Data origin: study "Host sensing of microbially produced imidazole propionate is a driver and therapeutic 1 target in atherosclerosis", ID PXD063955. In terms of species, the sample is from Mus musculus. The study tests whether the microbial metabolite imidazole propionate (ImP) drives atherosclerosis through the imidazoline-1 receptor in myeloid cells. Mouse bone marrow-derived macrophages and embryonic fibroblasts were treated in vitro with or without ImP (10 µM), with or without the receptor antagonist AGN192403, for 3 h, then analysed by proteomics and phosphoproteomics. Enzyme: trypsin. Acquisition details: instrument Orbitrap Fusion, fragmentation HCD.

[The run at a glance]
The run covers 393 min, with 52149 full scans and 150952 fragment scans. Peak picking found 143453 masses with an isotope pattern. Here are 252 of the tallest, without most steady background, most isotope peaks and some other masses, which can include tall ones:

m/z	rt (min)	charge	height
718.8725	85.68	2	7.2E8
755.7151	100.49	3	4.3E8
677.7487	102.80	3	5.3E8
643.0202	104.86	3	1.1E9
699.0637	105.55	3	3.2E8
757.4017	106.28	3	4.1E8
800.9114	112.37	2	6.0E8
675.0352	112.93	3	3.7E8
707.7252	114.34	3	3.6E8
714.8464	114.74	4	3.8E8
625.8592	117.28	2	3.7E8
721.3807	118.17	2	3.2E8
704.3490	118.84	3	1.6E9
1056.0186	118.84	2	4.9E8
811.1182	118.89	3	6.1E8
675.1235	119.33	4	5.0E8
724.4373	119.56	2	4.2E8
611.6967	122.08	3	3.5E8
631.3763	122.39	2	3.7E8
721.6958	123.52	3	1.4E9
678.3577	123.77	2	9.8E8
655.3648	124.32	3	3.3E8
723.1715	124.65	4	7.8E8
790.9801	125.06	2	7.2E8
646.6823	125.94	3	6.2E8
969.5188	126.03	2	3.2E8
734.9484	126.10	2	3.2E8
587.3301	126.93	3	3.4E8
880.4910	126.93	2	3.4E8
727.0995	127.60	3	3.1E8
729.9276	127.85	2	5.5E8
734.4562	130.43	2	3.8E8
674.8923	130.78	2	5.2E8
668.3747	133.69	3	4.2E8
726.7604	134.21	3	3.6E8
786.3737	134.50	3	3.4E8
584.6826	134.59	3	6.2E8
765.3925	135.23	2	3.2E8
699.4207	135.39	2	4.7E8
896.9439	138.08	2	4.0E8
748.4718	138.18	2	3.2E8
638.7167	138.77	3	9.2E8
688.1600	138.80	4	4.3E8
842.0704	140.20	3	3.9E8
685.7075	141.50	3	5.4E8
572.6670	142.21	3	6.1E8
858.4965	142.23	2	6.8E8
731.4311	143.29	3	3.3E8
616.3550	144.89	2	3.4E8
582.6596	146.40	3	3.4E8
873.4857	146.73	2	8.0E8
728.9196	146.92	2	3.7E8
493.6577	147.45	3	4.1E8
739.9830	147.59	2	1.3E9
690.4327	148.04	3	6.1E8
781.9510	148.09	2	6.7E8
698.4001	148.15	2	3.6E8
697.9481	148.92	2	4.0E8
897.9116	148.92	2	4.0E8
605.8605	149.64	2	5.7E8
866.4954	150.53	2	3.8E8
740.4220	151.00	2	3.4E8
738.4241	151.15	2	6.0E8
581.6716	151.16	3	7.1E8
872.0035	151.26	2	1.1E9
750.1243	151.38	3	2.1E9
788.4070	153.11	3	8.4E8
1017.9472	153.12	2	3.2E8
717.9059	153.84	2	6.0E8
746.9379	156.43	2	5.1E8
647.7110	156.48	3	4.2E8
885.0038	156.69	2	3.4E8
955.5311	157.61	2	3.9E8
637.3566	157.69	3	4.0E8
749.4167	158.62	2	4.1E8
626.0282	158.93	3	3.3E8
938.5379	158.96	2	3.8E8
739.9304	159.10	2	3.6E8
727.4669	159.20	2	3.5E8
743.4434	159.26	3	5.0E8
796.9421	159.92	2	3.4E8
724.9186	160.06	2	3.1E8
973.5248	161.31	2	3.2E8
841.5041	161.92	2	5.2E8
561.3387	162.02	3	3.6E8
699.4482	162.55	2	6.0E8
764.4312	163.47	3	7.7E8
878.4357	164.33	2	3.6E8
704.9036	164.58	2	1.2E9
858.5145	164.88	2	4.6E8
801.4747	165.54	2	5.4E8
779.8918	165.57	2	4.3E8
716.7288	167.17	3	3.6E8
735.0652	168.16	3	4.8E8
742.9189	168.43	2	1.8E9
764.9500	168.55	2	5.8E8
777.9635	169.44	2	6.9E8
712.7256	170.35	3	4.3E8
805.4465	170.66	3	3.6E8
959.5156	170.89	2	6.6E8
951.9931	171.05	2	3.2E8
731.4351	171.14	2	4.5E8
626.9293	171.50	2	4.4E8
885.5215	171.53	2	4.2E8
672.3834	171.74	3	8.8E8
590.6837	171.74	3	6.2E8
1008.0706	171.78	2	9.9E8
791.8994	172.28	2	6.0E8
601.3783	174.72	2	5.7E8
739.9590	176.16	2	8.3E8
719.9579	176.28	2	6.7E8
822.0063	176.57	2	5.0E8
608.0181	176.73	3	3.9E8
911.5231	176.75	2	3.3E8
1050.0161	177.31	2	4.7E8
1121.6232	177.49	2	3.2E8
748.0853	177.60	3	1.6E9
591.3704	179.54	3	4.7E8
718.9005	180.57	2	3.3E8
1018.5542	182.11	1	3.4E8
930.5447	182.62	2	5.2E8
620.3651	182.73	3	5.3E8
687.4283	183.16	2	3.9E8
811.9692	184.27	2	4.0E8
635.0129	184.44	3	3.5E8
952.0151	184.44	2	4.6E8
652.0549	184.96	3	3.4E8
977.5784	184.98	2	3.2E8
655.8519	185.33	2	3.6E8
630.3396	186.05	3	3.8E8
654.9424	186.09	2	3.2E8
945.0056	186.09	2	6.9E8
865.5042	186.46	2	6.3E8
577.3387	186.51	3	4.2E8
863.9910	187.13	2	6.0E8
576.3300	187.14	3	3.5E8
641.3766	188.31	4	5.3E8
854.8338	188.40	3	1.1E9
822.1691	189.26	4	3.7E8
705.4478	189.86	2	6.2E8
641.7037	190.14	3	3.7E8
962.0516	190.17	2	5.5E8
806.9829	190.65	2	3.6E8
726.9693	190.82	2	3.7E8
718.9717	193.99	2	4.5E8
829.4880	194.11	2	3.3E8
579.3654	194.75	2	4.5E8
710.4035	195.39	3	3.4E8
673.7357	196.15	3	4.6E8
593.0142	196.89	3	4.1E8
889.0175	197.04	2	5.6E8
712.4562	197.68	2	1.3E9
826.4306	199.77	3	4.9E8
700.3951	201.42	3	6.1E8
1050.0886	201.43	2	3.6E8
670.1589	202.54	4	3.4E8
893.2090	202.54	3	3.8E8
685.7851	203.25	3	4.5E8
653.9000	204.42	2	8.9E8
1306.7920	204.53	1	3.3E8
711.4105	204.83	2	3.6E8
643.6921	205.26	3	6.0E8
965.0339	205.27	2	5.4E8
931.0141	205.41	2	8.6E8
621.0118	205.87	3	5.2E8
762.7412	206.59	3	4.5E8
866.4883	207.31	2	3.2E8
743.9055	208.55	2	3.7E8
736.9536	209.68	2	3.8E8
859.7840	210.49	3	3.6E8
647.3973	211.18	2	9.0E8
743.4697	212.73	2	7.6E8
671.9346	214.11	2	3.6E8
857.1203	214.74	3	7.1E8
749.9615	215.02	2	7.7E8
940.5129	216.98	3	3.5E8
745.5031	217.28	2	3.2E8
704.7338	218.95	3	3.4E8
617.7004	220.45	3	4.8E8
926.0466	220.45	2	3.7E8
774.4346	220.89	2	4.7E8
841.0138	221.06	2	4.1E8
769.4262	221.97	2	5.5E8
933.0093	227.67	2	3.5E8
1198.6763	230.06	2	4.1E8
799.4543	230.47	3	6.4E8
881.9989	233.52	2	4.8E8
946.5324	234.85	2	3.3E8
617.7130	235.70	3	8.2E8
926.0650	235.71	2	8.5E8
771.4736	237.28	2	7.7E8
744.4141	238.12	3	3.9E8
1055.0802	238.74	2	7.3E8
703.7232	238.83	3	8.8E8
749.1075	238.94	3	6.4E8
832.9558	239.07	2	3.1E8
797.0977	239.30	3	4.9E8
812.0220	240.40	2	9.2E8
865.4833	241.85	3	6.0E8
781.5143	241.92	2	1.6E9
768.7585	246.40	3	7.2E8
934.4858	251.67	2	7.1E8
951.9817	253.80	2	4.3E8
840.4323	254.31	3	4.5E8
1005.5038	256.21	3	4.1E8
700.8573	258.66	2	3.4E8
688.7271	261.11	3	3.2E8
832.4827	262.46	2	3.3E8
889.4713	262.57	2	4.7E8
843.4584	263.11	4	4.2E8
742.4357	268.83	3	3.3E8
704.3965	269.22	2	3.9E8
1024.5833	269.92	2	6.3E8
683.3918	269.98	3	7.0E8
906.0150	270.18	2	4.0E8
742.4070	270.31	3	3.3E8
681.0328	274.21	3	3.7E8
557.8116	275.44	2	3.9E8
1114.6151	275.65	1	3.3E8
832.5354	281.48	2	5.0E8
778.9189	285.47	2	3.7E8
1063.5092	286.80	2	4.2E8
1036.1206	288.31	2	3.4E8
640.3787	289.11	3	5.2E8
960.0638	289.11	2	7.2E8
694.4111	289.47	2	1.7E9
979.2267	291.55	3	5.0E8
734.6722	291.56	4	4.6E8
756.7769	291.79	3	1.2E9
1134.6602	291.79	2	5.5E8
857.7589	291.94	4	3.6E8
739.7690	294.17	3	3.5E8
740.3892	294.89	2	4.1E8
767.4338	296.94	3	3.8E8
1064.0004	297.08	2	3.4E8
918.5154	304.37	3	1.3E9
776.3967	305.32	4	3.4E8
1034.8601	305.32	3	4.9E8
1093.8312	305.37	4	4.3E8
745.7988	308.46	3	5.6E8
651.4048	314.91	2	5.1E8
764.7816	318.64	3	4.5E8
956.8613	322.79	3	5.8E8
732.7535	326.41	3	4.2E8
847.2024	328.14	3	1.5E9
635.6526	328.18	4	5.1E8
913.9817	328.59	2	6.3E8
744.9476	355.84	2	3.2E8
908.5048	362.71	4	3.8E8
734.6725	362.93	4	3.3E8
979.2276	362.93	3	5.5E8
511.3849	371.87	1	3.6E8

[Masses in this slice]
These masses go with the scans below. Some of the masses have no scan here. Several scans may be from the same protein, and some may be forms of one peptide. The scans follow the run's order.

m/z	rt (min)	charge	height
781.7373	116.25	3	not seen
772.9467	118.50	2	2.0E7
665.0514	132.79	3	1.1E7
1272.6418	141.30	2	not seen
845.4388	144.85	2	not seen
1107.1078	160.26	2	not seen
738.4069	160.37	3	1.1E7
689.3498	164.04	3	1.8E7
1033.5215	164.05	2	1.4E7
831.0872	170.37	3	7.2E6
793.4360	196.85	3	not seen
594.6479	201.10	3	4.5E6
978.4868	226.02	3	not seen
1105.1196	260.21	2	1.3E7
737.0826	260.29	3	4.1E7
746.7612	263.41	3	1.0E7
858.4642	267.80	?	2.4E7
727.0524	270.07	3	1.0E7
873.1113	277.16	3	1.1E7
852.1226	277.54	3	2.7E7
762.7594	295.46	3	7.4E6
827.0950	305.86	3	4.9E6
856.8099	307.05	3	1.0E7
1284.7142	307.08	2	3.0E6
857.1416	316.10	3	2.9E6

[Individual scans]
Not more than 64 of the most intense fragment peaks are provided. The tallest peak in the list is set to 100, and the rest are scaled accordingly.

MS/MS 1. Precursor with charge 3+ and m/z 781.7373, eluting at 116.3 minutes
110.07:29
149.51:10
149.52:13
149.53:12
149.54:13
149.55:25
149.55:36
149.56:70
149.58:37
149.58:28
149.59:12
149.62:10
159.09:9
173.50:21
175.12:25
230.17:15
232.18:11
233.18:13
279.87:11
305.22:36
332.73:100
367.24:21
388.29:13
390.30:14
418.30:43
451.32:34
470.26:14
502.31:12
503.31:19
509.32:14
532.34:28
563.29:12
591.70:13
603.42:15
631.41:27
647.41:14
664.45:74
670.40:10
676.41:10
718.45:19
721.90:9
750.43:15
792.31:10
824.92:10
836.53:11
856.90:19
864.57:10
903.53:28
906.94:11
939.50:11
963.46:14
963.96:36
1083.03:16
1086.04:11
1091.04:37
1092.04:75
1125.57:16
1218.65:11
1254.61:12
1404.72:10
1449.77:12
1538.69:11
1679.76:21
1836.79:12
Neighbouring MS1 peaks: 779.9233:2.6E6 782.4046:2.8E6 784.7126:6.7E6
Match: (tmtpro)-INVSGQWEGEC(cam)N(deam)GK(tmtpro)R
Estimated confidence: 0.99
Source protein: Adapter molecule crk (Crk, Q64010)
Peak annotations: y3²⁺ (332.73); y3 (664.45); b1 (418.30); intact tag (305.22); b6 (903.53); b2 (532.34); b3 (631.41); y1 (175.12); b12 (1679.76); b4 (718.45); y12²⁺ (856.90); y7 (1125.57); a3 (603.42); y14²⁺ (963.46); y5²⁺ (470.26); a1 (390.30); y7²⁺ (563.29); y8 (1254.61); y5 (939.50); b8 (1218.65); b10 (1404.72); Imm-W (159.09)

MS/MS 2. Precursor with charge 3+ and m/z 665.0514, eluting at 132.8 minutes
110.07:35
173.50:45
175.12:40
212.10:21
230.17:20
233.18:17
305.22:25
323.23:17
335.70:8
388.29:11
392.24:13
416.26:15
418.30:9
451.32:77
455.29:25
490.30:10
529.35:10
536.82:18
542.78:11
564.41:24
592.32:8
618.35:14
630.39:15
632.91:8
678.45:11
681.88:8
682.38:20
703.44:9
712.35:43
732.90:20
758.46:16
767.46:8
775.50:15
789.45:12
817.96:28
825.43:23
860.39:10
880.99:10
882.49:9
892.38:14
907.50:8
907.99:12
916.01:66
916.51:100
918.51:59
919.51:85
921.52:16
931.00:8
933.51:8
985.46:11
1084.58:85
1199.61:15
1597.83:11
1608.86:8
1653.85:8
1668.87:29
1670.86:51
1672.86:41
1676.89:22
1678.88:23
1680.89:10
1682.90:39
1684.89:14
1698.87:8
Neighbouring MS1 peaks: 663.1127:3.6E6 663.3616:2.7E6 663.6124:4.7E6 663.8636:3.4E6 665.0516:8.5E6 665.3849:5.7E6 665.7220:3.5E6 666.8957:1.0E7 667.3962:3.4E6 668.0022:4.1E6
Match: (tmtpro)-GK(tmtpro)DYYQTLGLAR
Estimated confidence: 0.99
Source protein: DnaJ homolog subfamily B member 1 (Dnajb1, Q9QYJ3)
Peak annotations: y9 (1084.58); y1 (175.12); b9²⁺ (817.96); intact tag (305.22); b3²⁺ (455.29); b6²⁺ (682.38); b7²⁺ (732.90); b4²⁺ (536.82); y7 (758.46); y8 (921.52); y4 (416.26); y6 (630.39); y10 (1199.61); b5²⁺ (618.35); b8²⁺ (789.45); y5 (529.35)

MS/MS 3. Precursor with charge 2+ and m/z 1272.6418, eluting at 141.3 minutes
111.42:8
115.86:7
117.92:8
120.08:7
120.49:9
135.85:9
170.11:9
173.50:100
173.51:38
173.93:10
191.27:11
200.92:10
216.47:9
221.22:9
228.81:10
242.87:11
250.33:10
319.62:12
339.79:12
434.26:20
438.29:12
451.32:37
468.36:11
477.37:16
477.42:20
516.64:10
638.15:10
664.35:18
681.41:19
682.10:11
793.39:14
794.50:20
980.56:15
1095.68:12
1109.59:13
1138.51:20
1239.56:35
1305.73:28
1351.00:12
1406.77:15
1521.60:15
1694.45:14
Match: (tmtpro)-ETEEESETPVEADLTEK(tmtpro)
Estimated confidence: 0.99
Source protein: Metastasis-associated protein MTA3 (Mta3, Q924K8)
Peak annotations: y1 (451.32); b8 (1239.56); y9 (1305.73); b1 (434.26); b7 (1138.51); y4 (794.50); y3 (681.41); b3 (664.35); y6 (980.56); y10 (1406.77); b4 (793.39); y7 (1109.59)

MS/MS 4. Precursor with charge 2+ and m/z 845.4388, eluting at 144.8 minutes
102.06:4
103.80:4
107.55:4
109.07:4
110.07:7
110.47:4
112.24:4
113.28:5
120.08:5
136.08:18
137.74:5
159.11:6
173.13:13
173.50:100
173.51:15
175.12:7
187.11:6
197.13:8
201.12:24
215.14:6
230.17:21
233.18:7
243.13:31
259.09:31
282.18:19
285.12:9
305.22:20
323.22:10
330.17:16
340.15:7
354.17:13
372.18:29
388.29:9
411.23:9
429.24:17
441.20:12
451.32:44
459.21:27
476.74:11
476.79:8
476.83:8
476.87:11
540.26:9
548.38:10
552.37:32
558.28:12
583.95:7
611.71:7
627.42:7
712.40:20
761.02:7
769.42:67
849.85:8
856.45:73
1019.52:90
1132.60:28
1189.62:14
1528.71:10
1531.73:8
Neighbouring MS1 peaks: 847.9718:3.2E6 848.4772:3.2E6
Match: VSLEEIYSGC(cam)TK(tmtpro)
Estimated confidence: 0.99
Source protein: DnaJ homolog subfamily B member 1 (Dnajb1, Q9QYJ3) (or a close relative)
Peak annotations: y6 (1019.52); y5 (856.45); y4 (769.42); y1 (451.32); y2 (552.37); internal LE (243.13); internal EE (259.09); internal LEE (372.18); y7 (1132.60); internal SLEE (459.21); internal SL (201.12); y3 (712.40); intact tag (305.22); b3-H2O (282.18); Imm-Y (136.08); b4 (429.24); internal SLE (330.17); internal LEE-H2O (354.17); internal SL-CO (173.13); b5 (558.28); b5-H2O (540.26); b4-H2O (411.23); a2 (159.11); internal LE-CO (215.14); b2 (187.11); Imm-E (102.06)

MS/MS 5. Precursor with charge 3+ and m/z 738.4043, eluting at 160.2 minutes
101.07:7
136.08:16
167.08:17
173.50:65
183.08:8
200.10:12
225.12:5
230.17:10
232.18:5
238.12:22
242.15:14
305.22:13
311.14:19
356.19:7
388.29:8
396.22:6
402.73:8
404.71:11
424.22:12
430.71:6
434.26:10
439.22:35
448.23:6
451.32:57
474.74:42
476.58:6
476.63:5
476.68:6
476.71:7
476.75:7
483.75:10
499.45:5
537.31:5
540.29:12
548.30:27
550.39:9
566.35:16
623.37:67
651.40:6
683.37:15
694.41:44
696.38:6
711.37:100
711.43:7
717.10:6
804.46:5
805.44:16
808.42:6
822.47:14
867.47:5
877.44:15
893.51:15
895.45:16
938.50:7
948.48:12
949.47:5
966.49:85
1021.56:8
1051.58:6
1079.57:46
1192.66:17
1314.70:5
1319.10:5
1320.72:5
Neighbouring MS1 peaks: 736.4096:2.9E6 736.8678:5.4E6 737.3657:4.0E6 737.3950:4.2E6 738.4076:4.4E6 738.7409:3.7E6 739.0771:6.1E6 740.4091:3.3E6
Match: (tmtpro)-ENYPSAILQAQAGDK(tmtpro)
Estimated confidence: 0.99
Source protein: Plasminogen activator inhibitor 2, macrophage (Serpinb2, P12388)
Peak annotations: b3 (711.37); b6 (966.49); y3 (623.37); y1 (451.32); b7 (1079.57); y4 (694.41); b2 (548.30); b8 (1192.66); b5 (895.45); y5-NH3 (805.44); Imm-Y (136.08); y2 (566.35); b5-H2O (877.44); a3 (683.37); y6 (893.51); internal LQ (242.15); y5 (822.47); intact tag (305.22); internal QA (200.10); b6-H2O (948.48); b1 (434.26); y5-H2O²⁺ (402.73); y7 (1021.56); Imm-Q (101.07); a7 (1051.58); b4 (808.42); y5-H2O (804.46); b9 (1320.72); b6-NH3 (949.47)

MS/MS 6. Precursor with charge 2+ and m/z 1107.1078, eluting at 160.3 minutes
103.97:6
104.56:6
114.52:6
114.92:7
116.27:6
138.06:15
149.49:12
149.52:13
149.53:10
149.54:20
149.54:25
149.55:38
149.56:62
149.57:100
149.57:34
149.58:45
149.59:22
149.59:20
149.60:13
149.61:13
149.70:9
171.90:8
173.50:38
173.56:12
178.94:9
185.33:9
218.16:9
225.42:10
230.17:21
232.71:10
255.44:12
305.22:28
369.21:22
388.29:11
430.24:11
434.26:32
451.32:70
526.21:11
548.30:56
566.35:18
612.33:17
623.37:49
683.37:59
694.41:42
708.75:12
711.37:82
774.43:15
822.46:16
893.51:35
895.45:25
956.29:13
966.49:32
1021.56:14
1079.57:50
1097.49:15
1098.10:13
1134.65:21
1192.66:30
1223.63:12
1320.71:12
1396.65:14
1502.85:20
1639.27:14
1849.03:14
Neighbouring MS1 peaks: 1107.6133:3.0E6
Same neutral mass as scan 5, at another charge and at about the same time. Recurring here: that scan's b9, y1, y2, y3, y4, y5, y6 and y7.
Match: (tmtpro)-ENYPSAILQAQAGDK(tmtpro)
Estimated confidence: 0.99
Source protein: Plasminogen activator inhibitor 2, macrophage (Serpinb2, P12388)
Peak annotations: b3 (711.37); y1 (451.32); a3 (683.37); b2 (548.30); b7 (1079.57); y3 (623.37); y4 (694.41); y6 (893.51); b1 (434.26); b6 (966.49); b8 (1192.66); intact tag (305.22); b5 (895.45); internal PSAI (369.21); y8 (1134.65); y12 (1502.85); y2 (566.35); y5 (822.46); y7 (1021.56); precursor-H2O²⁺ (1098.10); b9 (1320.71)

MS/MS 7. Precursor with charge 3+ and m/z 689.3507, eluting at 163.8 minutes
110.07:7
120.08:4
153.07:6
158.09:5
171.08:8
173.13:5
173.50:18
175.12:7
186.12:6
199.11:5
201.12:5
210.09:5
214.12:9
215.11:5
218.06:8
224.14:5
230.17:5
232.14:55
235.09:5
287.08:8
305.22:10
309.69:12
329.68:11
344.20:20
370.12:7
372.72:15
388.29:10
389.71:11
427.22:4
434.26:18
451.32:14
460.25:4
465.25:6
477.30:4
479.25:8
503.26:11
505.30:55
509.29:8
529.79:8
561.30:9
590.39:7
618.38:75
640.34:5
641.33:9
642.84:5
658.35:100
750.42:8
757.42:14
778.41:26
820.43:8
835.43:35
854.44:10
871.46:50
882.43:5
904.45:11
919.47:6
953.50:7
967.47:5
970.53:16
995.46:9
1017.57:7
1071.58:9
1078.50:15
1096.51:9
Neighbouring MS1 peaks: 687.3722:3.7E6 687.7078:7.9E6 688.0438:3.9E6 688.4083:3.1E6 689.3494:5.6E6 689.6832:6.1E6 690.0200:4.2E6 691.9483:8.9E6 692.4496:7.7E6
Match: (tmtpro)-EALC(cam)GC(cam)TVNVPTLDGR
Estimated confidence: 0.99
Source protein: DnaJ homolog subfamily B member 1 (Dnajb1, Q9QYJ3)
Peak annotations: y6 (658.35); b3 (618.38); b2 (505.30); y2 (232.14); y8 (871.46); b5 (835.43); b4 (778.41); b1 (434.26); y9 (970.53); b7-H2O (1078.50); y7 (757.42); y6²⁺ (329.68); intact tag (305.22); y8-NH3 (854.44); internal VN (214.12); b6 (995.46); y5 (561.30); y10 (1071.58); b7 (1096.51); y6-NH3 (641.33); a4 (750.42); internal C(cam)G (218.06); y1 (175.12); a3 (590.39); y9-NH3 (953.50); internal VN-CO (186.12); internal TV-CO (173.13); y6-H2O (640.34); a6 (967.47); internal TV (201.12); y1-NH3 (158.09); internal PT (199.11); y2-NH3 (215.11); a2 (477.30); internal PTLD (427.22); y4 (460.25)

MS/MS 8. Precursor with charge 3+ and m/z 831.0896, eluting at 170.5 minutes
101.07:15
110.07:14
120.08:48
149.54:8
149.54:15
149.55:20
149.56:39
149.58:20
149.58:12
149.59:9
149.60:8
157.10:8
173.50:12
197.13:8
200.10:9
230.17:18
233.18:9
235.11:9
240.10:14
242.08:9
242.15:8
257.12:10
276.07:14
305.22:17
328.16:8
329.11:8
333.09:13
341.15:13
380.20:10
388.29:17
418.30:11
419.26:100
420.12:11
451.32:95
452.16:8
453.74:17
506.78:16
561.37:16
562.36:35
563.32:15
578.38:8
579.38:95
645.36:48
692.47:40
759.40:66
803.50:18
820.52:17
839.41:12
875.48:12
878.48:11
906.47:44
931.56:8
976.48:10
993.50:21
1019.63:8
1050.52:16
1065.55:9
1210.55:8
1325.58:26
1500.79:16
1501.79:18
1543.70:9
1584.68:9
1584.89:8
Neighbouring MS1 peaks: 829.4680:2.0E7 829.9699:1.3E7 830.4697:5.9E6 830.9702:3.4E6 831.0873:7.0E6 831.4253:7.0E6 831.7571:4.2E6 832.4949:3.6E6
Match: (tmtpro)-NPENFSGC(cam)DFAQQIQK(tmtpro)
Estimated confidence: 0.99
Source protein: Plasminogen activator inhibitor 2, macrophage (Serpinb2, P12388)
Peak annotations: b1 (419.26); y1 (451.32); y2 (579.38); b4 (759.40); Imm-F (120.08); b3 (645.36); b5 (906.47); y3 (692.47); y2-NH3 (562.36); b9 (1325.58); b6 (993.50); y4-NH3 (803.50); intact tag (305.22); y4 (820.52); b7 (1050.52); y2-H2O (561.37); Imm-Q (101.07); internal C(cam)D (276.07); internal PEN (341.15); internal GC(cam)D (333.09); internal SGC(cam)D (420.12); a5 (878.48); internal QQ (257.12); b6-NH3 (976.48); internal FS (235.11); internal AQ (200.10); b11 (1543.70); y5-NH3 (931.56); internal AQQ (328.16); internal QI (242.15); b8 (1210.55); internal FSGC(cam) (452.16); y6 (1019.63)

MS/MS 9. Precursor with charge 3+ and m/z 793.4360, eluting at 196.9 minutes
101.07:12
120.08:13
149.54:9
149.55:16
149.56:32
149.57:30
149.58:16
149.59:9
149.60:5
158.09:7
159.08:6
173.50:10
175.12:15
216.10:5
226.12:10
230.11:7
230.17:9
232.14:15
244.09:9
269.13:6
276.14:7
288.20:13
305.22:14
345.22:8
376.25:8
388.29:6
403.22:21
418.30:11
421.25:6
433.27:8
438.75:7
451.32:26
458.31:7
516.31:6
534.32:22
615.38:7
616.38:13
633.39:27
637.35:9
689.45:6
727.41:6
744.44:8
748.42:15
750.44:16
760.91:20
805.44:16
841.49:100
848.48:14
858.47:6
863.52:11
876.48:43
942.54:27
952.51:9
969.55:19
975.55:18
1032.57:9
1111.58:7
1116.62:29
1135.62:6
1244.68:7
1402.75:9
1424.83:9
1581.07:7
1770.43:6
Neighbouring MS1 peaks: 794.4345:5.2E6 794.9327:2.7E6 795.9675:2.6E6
Match: (tmtpro)-AGTVN(deam)GAVGTQFQPQSALLGR isolated at M+1
Estimated confidence: 0.90
Source protein: Metastasis-associated protein MTA3 (Mta3, Q924K8)
Peak annotations: y8 (841.49); b7 (876.48); y10 (1116.62); b4 (633.39); b3 (534.32); y9 (969.55); b8 (975.55); b6 (805.44); b5 (748.42); y2 (232.14); y1 (175.12); intact tag (305.22); a7 (848.48); Imm-F (120.08); y6 (616.38); Imm-Q (101.07); internal QP (226.12); internal N(deam)GA (244.09); b9 (1032.57); y13 (1402.75); y7 (744.44); b1 (376.25); b2 (433.27); y3 (345.22); y1-NH3 (158.09); b4-H2O (615.38); internal QF (276.14); y11 (1244.68); internal TQ (230.11); y4 (458.31); y7-NH3 (727.41); internal GT (159.08); b3-H2O (516.31); b7-H2O (858.47); y8²⁺ (421.25); internal QS (216.10)

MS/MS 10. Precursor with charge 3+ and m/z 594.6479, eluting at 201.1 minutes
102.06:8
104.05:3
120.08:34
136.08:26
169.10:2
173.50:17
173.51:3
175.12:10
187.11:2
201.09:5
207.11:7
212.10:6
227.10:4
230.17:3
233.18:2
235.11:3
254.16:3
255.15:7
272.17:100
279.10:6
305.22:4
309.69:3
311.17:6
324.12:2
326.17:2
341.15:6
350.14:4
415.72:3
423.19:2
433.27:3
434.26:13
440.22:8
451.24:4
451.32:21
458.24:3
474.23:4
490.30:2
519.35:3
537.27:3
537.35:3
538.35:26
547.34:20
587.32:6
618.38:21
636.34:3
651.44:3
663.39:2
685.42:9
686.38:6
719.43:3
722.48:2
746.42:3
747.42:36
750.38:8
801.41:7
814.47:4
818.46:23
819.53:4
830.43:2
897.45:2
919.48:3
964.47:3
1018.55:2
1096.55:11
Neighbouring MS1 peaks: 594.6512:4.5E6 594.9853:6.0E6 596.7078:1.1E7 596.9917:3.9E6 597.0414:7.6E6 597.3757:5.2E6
Match: (tmtpro)-EIAEAYDVLSDPR
Estimated confidence: 0.99
Source protein: DnaJ homolog subfamily B member 1 (Dnajb1, Q9QYJ3)
Peak annotations: y2 (272.17); b4 (747.42); Imm-Y (136.08); b5 (818.46); b3 (618.38); b2 (547.34); b1 (434.26); b7 (1096.55); y1 (175.12); Imm-E (102.06); y2-NH3 (255.15); internal AY-CO (207.11); y7 (801.41); y5 (587.32); internal YD (279.10); y6 (686.38); internal AE (201.09); internal AYD (350.14); intact tag (305.22); y4 (474.23); internal AY (235.11); y8 (964.47); y2-H2O (254.16); a4 (719.43); a2 (519.35)

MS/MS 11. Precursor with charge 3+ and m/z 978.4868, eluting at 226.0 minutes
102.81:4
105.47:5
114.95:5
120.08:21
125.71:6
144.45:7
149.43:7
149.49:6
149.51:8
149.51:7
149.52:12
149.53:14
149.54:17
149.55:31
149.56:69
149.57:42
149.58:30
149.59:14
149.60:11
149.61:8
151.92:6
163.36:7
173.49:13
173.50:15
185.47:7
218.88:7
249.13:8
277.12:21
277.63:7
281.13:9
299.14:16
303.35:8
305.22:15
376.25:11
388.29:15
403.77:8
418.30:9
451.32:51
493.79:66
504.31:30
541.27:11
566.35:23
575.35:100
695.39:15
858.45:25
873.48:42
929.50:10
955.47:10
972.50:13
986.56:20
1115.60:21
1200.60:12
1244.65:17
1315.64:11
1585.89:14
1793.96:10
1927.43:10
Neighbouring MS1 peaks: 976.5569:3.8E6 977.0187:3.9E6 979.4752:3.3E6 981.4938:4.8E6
Match: (tmtpro)-AQAPSNLEEFEVNDLNYEDK(tmtpro)
Estimated confidence: 0.90
Source protein: Separin (Espl1, P60330)
Peak annotations: b3 (575.35); y1 (451.32); b6 (873.48); b2 (504.31); y4 (858.45); y2 (566.35); internal EF (277.12); Imm-F (120.08); b8 (1115.60); b7 (986.56); b9 (1244.65); internal PSN (299.14); y3 (695.39); intact tag (305.22); y5 (972.50); y7 (1200.60); b1 (376.25); internal PSNLE (541.27); y5-NH3 (955.47); internal PSN-H2O (281.13); internal EF-CO (249.13)

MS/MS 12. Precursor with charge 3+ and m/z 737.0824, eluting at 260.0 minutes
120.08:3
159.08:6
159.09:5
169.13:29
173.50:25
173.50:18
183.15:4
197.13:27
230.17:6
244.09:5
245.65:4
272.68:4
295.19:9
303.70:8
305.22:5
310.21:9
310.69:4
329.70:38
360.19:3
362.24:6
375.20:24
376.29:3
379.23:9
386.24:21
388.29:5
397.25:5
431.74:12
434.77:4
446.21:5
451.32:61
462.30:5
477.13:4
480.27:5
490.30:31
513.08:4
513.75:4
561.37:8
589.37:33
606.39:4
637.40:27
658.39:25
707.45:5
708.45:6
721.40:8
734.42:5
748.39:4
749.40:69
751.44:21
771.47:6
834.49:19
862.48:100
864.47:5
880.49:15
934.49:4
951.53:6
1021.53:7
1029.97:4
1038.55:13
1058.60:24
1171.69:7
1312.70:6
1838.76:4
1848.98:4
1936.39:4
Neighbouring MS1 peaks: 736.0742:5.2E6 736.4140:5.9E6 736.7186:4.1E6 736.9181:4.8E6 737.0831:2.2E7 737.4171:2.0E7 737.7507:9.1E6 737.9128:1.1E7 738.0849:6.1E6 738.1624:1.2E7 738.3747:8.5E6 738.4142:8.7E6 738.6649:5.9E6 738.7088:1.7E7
Match: (tmtpro)-GQVC(cam)LPVISAENWK(tmtpro)
Estimated confidence: 0.99
Source protein: Ubiquitin-conjugating enzyme E2 L3 (Ube2l3, P68037)
Peak annotations: b5 (862.48); b4 (749.40); y1 (451.32); b3 (589.37); b2 (490.30); internal PV-CO (169.13); internal PV (197.13); y2 (637.40); b7 (1058.60); y3 (751.44); a5 (834.49); y4 (880.49); y6 (1038.55); y4-H2O²⁺ (431.74); internal LPV (310.21); a3 (561.37); a4 (721.40); b8 (1171.69); y6-NH3 (1021.53); y5 (951.53); b1 (362.24); internal SA (159.08); intact tag (305.22); internal EN (244.09); a2 (462.30); y3-NH3 (734.42); internal PVIS (397.25); Imm-W (159.09); y5-NH3 (934.49); y2-NH3²⁺ (310.69)

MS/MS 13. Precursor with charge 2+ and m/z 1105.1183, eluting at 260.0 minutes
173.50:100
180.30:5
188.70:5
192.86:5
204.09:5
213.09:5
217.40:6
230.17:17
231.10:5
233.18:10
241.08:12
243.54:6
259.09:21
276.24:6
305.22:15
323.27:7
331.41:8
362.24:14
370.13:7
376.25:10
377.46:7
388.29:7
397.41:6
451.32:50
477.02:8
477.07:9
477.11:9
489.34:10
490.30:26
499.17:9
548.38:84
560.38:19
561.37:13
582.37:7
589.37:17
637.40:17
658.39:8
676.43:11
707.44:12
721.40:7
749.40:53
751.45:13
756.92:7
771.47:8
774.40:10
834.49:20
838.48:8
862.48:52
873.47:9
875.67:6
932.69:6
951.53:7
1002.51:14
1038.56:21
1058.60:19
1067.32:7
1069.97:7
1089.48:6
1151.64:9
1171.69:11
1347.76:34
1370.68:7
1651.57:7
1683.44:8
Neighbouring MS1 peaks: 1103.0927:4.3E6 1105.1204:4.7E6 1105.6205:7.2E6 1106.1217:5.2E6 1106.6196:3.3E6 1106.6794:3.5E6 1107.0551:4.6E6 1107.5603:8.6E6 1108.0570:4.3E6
The same neutral mass as scan 12, in a different charge state and at about the same time. The peaks in common include that scan's b5, b7, b8, y1, y2, y3, y5 and y6.
Match: (tmtpro)-GQVC(cam)LPVISAENWK(tmtpro)
Estimated confidence: 0.99
Source protein: Ubiquitin-conjugating enzyme E2 L3 (Ube2l3, P68037)
Peak annotations: b4 (749.40); b5 (862.48); y1 (451.32); y9 (1347.76); b2 (490.30); y6 (1038.56); a5 (834.49); b7 (1058.60); y2 (637.40); b3 (589.37); intact tag (305.22); b1 (362.24); a3 (561.37); y3 (751.45); b8 (1171.69); y7 (1151.64); y5 (951.53); a4 (721.40)

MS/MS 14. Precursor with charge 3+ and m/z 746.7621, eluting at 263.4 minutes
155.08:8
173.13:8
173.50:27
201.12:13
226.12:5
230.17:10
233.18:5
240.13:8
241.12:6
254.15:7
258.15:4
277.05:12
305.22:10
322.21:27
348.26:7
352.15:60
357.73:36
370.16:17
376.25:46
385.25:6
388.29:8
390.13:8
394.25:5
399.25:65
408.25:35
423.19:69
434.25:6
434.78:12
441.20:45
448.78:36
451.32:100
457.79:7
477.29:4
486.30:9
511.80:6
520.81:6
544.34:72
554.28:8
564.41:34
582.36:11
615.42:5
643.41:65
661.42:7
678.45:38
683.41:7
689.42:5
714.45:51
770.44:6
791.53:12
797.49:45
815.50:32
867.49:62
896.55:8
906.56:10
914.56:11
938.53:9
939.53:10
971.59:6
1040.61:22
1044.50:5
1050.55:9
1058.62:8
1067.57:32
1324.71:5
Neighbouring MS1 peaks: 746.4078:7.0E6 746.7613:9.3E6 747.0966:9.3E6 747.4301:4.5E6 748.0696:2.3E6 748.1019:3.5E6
Match: unassigned

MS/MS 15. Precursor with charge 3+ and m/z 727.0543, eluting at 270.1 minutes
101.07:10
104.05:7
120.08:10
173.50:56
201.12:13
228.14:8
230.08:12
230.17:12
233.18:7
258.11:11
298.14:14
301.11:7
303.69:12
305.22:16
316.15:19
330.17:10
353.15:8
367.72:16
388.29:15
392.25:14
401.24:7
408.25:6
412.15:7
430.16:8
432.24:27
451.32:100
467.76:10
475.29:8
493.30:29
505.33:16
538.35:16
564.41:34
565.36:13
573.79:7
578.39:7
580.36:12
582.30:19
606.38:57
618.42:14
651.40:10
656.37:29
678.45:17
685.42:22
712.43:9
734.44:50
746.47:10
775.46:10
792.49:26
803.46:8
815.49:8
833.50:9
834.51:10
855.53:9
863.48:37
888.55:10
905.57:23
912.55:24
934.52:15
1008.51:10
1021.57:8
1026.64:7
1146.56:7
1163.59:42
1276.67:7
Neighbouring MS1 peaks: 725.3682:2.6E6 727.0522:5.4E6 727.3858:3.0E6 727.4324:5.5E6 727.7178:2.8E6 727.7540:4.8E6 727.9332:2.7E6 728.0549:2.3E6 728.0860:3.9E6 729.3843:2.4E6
Match: (tmtpro)-SILQSMGMEDAFNK(tmtpro)
Estimated confidence: 0.99
Source protein: Plasminogen activator inhibitor 2, macrophage (Serpinb2, P12388)
Peak annotations: y1 (451.32); b2 (505.33); intact tag (305.22); b3 (618.42); b1 (392.25); y2 (565.36); b4 (746.47); Imm-F (120.08); Imm-Q (101.07); b5 iso1 (834.51); b5 (833.50); y3 (712.43); b7 (1021.57); b5-H2O (815.49); Imm-M (104.05)

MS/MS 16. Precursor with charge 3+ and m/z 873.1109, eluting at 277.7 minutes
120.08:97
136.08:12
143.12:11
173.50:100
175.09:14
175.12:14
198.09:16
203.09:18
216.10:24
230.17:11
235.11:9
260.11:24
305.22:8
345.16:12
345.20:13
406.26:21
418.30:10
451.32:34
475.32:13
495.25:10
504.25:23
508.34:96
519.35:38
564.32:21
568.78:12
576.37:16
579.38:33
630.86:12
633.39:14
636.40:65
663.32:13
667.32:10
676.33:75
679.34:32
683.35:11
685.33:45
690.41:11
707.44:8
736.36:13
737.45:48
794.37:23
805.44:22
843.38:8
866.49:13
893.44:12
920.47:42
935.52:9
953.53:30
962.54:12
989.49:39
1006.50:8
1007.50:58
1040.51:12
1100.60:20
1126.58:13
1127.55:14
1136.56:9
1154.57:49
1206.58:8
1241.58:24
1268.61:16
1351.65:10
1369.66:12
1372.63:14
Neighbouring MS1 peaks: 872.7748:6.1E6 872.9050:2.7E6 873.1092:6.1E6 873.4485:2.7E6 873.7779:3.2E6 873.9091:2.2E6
Match: (tmtpro)-ILTSQDVQALAC(cam)GLC(cam)PAQPDR
Estimated confidence: 0.70
Source protein: Separin (Espl1, P60330), if the peptide is right
Peak annotations: y1 (175.12); b6 (962.54); y6 (683.35); b1 (418.30); y7 (843.38); intact tag (305.22)

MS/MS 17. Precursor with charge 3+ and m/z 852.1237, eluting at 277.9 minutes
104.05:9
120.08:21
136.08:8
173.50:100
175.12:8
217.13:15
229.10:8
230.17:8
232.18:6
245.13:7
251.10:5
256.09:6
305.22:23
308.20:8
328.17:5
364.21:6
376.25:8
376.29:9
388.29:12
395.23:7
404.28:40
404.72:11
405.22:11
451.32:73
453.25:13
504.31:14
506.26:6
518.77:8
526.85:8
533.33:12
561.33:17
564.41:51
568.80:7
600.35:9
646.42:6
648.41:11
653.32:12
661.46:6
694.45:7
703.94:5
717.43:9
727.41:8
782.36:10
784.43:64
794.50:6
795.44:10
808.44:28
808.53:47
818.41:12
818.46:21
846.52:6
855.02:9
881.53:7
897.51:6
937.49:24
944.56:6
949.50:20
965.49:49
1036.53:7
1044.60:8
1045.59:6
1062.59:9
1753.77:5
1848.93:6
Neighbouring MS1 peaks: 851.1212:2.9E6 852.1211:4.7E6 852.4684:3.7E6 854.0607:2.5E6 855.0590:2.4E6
Match: (tmtpro)-AQGPC(cam)FPPLSEEEPFLK(tmtpro)
Estimated confidence: 0.99
Source protein: Separin (Espl1, P60330)
Peak annotations: y1 (451.32); y2 (564.41); b6 (965.49); y4 (808.53); a6 (937.49); intact tag (305.22); Imm-F (120.08); b3 (561.33); b2 (504.31); b5 (818.41); internal PPLSEE (653.32); y11²⁺ (795.44); internal PPL (308.20); b1 (376.25); y3-NH3 (694.45); internal PPLS (395.23)
Probably mixed in: (tmtpro)-VPFC(cam)PMVGSEVYSTEIK(tmtpro) (3+, m/z 851.12): b3 (648.41); y4 (794.50); b4 (808.44); y5 (881.53); b6 (1036.53); y6 (1044.60)

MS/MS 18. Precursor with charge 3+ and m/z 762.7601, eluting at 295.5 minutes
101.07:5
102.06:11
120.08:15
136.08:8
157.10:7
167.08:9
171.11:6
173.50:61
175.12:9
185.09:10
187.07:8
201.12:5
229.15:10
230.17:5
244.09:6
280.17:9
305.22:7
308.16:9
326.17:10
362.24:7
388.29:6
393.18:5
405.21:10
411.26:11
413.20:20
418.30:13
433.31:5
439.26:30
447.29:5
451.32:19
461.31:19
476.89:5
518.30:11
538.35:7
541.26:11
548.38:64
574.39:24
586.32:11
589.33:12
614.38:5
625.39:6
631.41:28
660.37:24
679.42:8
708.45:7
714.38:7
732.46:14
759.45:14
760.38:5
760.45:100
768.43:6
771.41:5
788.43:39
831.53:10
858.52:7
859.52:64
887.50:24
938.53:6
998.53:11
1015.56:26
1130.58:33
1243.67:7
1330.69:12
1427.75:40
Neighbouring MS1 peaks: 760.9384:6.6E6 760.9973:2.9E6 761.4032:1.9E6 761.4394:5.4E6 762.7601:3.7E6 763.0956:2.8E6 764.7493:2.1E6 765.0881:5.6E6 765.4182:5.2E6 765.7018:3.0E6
Match: (tmtpro)-GVIGEVPSLDQVQAALTER
Estimated confidence: 0.99
Source protein: Separin (Espl1, P60330)
Peak annotations: b5 (760.45); b6 (859.52); y13 (1427.75); y7 (788.43); y10 (1130.58); b4 (631.41); y9 (1015.56); y6 (660.37); y8 (887.50); b3 (574.39); internal EVPS (413.20); b2 (461.31); a5 (732.46); y12 (1330.69); y5 (589.33); Imm-E (102.06); y4 (518.30); y9-NH3 (998.53); internal PSLDQ (541.26); internal PS (185.09); internal EVP (326.17); a6 (831.53); y3 (405.21); y1 (175.12); internal EVP-H2O (308.16); internal PS-H2O (167.08); internal GE (187.07); internal PS-CO (157.10); b1 (362.24); y11 (1243.67); y13²⁺ (714.38); intact tag (305.22); internal DQ (244.09); internal IG (171.11); y7-NH3 (771.41); Imm-Q (101.07); internal SL (201.12); a2 (433.31)

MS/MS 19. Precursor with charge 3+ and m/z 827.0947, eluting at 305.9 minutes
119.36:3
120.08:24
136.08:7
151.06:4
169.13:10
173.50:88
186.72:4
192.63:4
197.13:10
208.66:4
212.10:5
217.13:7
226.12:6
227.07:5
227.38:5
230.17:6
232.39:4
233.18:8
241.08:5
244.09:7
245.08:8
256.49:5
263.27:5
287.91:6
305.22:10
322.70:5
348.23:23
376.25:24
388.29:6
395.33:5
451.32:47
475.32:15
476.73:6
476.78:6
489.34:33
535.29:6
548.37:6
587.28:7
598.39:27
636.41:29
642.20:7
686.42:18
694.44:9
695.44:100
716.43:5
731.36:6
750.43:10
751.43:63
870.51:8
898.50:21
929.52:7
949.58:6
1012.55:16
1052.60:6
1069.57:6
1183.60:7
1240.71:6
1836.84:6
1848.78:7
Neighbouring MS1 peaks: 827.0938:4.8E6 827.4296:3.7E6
Match: (tmtpro)-ALFDFNGNDEEDLPFK(tmtpro)
Estimated confidence: 0.99
Source protein: Adapter molecule crk (Crk, Q64010)
Peak annotations: y3 (695.44); b4 (751.43); y1 (451.32); b2 (489.34); b3 (636.41); y2 (598.39); b1 (376.25); Imm-F (120.08); y3²⁺ (348.23); b5 (898.50); b6 (1012.55); intact tag (305.22); a5 (870.51); internal DE (245.08); y6 (1052.60); b7 (1069.57); internal DE-H2O (227.07)

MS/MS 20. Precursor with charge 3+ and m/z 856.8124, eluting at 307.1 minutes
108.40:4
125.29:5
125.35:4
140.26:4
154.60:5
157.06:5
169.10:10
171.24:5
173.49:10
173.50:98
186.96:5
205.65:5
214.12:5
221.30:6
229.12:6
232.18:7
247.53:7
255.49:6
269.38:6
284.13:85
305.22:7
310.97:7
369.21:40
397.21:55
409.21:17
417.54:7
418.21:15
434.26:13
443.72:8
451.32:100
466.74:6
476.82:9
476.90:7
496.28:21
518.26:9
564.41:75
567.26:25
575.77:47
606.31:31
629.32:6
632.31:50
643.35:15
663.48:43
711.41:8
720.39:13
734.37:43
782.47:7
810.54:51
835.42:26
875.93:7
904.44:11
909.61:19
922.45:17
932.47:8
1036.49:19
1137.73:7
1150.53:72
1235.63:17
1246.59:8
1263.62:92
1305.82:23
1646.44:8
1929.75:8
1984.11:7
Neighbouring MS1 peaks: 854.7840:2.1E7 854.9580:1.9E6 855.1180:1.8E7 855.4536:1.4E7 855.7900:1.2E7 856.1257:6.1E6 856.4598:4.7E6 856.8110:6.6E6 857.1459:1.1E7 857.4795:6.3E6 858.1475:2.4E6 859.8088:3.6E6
Match: (tmtpro)-EGDQTSNNIPADIVFVLK(tmtpro)
Estimated confidence: 0.99
Source protein: DnaJ homolog subfamily B member 1 (Dnajb1, Q9QYJ3)
Peak annotations: y1 (451.32); b9 (1263.62); internal PAD (284.13); y2 (564.41); b8 (1150.53); internal IPAD (397.21); y4 (810.54); b4 (734.37); y3 (663.48); b3 (606.31); b5 (835.42); y9 (1305.82); internal PADIV (496.28); y5 (909.61); b7 (1036.49); b6 (922.45); a9 (1235.63); internal PADIVF (643.35); b1 (434.26); b6-H2O (904.44); internal PA (169.10); b9-NH3 (1246.59); y7 (1137.73); intact tag (305.22); internal DI (229.12)

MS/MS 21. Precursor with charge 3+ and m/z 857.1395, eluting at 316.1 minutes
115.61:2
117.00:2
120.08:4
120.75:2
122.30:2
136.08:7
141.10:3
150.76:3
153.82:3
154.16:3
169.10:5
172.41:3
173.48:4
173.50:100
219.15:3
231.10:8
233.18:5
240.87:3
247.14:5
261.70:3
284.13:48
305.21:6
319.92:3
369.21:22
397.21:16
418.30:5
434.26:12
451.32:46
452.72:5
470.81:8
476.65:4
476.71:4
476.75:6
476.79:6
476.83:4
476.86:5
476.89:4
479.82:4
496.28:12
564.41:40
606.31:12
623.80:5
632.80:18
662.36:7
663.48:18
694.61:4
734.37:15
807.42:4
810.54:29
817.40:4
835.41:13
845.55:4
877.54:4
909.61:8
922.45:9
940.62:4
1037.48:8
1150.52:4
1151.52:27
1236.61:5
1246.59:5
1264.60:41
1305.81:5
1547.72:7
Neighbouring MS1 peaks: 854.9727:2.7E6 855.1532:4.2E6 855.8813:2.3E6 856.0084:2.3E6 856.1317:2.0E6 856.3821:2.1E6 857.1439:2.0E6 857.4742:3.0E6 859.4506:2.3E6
Against scan 20, the neutral mass is about 0.98 Da heavier. Shared peaks include that scan's b5, b6, y1, y2, y3, y4, y5 and y9. Moved by the same mass: scan 20's b7 to 1037.48, b8 to 1151.52, b9 to 1264.60.
Match: (tmtpro)-EGDQTSN(deam)NIPADIVFVLK(tmtpro)
Estimated confidence: 0.95
Source protein: DnaJ homolog subfamily B member 1 (Dnajb1, Q9QYJ3)
Peak annotations: internal PAD (284.13); y1 (451.32); b9 (1264.60); y2 (564.41); y4 (810.54); b8 (1151.52); y3 (663.48); internal IPAD (397.21); b4 (734.37); b5 (835.41); b3 (606.31); b1 (434.26); internal PADIV (496.28); b6 (922.45); b7 (1037.48); y5 (909.61); b12 (1547.72); intact tag (305.21); internal PA (169.10); y9 (1305.81); a9 (1236.61); b9-H2O (1246.59); internal VF (247.14); Imm-F (120.08); b5-H2O (817.40); a5 (807.42); internal PA-CO (141.10); internal VF-CO (219.15)

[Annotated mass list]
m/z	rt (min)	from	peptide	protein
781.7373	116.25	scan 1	(tmtpro)-INVSGQWEGEC(cam)N(deam)GK(tmtpro)R	Crk
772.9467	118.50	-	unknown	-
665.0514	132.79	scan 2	(tmtpro)-GK(tmtpro)DYYQTLGLAR	Dnajb1
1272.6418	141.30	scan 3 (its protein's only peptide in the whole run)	(tmtpro)-ETEEESETPVEADLTEK(tmtpro)	Mta3 (rests on one peptide)
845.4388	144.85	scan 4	VSLEEIYSGC(cam)TK(tmtpro)	Dnajb1 (or a close relative)
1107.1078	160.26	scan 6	(tmtpro)-ENYPSAILQAQAGDK(tmtpro)	Serpinb2
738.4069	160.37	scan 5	(tmtpro)-ENYPSAILQAQAGDK(tmtpro)	Serpinb2
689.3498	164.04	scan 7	(tmtpro)-EALC(cam)GC(cam)TVNVPTLDGR	Dnajb1
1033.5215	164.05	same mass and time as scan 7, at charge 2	(tmtpro)-EALC(cam)GC(cam)TVNVPTLDGR	Dnajb1
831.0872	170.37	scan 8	(tmtpro)-NPENFSGC(cam)DFAQQIQK(tmtpro)	Serpinb2
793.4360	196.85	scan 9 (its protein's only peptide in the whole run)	(tmtpro)-AGTVN(deam)GAVGTQFQPQSALLGR isolated at M+1	Mta3 (rests on one peptide)
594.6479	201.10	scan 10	(tmtpro)-EIAEAYDVLSDPR	Dnajb1
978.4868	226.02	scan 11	(tmtpro)-AQAPSNLEEFEVNDLNYEDK(tmtpro)	Espl1
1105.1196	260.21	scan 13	(tmtpro)-GQVC(cam)LPVISAENWK(tmtpro)	Ube2l3
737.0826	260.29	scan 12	(tmtpro)-GQVC(cam)LPVISAENWK(tmtpro)	Ube2l3
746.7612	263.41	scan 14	unknown	-
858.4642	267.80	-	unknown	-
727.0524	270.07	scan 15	(tmtpro)-SILQSMGMEDAFNK(tmtpro)	Serpinb2
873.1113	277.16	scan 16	(tmtpro)-ILTSQDVQALAC(cam)GLC(cam)PAQPDR (uncertain)	Espl1, if the peptide is right
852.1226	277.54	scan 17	(tmtpro)-AQGPC(cam)FPPLSEEEPFLK(tmtpro)	Espl1
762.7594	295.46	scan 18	(tmtpro)-GVIGEVPSLDQVQAALTER	Espl1
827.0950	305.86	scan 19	(tmtpro)-ALFDFNGNDEEDLPFK(tmtpro)	Crk
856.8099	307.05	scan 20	(tmtpro)-EGDQTSNNIPADIVFVLK(tmtpro)	Dnajb1
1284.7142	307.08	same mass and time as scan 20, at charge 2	(tmtpro)-EGDQTSNNIPADIVFVLK(tmtpro)	Dnajb1
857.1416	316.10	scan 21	(tmtpro)-EGDQTSN(deam)NIPADIVFVLK(tmtpro)	Dnajb1

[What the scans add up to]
- Scans 1 and 19: 2 peptides of Adapter molecule crk (Crk, Q64010). These scans cover residues 139-154 and 269-283 of its 304 residues.
- Scans 2, 4, 7, 10, 20 and 21: 5 peptides of DnaJ homolog subfamily B member 1 (Dnajb1, Q9QYJ3). These scans cover residues 2-13, 47-59, 170-181, 223-240 and 264-279 of its 340 residues. 1 of the peptides could also come from a close relative.
- Scans 3 and 9: 2 peptides of Metastasis-associated protein MTA3 (Mta3, Q924K8). These scans cover residues 65-81 and 355-375 of its 591 residues.
- Scans 5, 6, 8 and 15: 3 peptides of Plasminogen activator inhibitor 2, macrophage (Serpinb2, P12388). These scans cover residues 72-102 and 322-335 of its 415 residues.
- Scans 11, 17 and 18: 3 peptides of Separin (Espl1, P60330). These scans cover residues 698-717, 1081-1097 and 1973-1991 of its 2118 residues. Scan 16 may belong here too.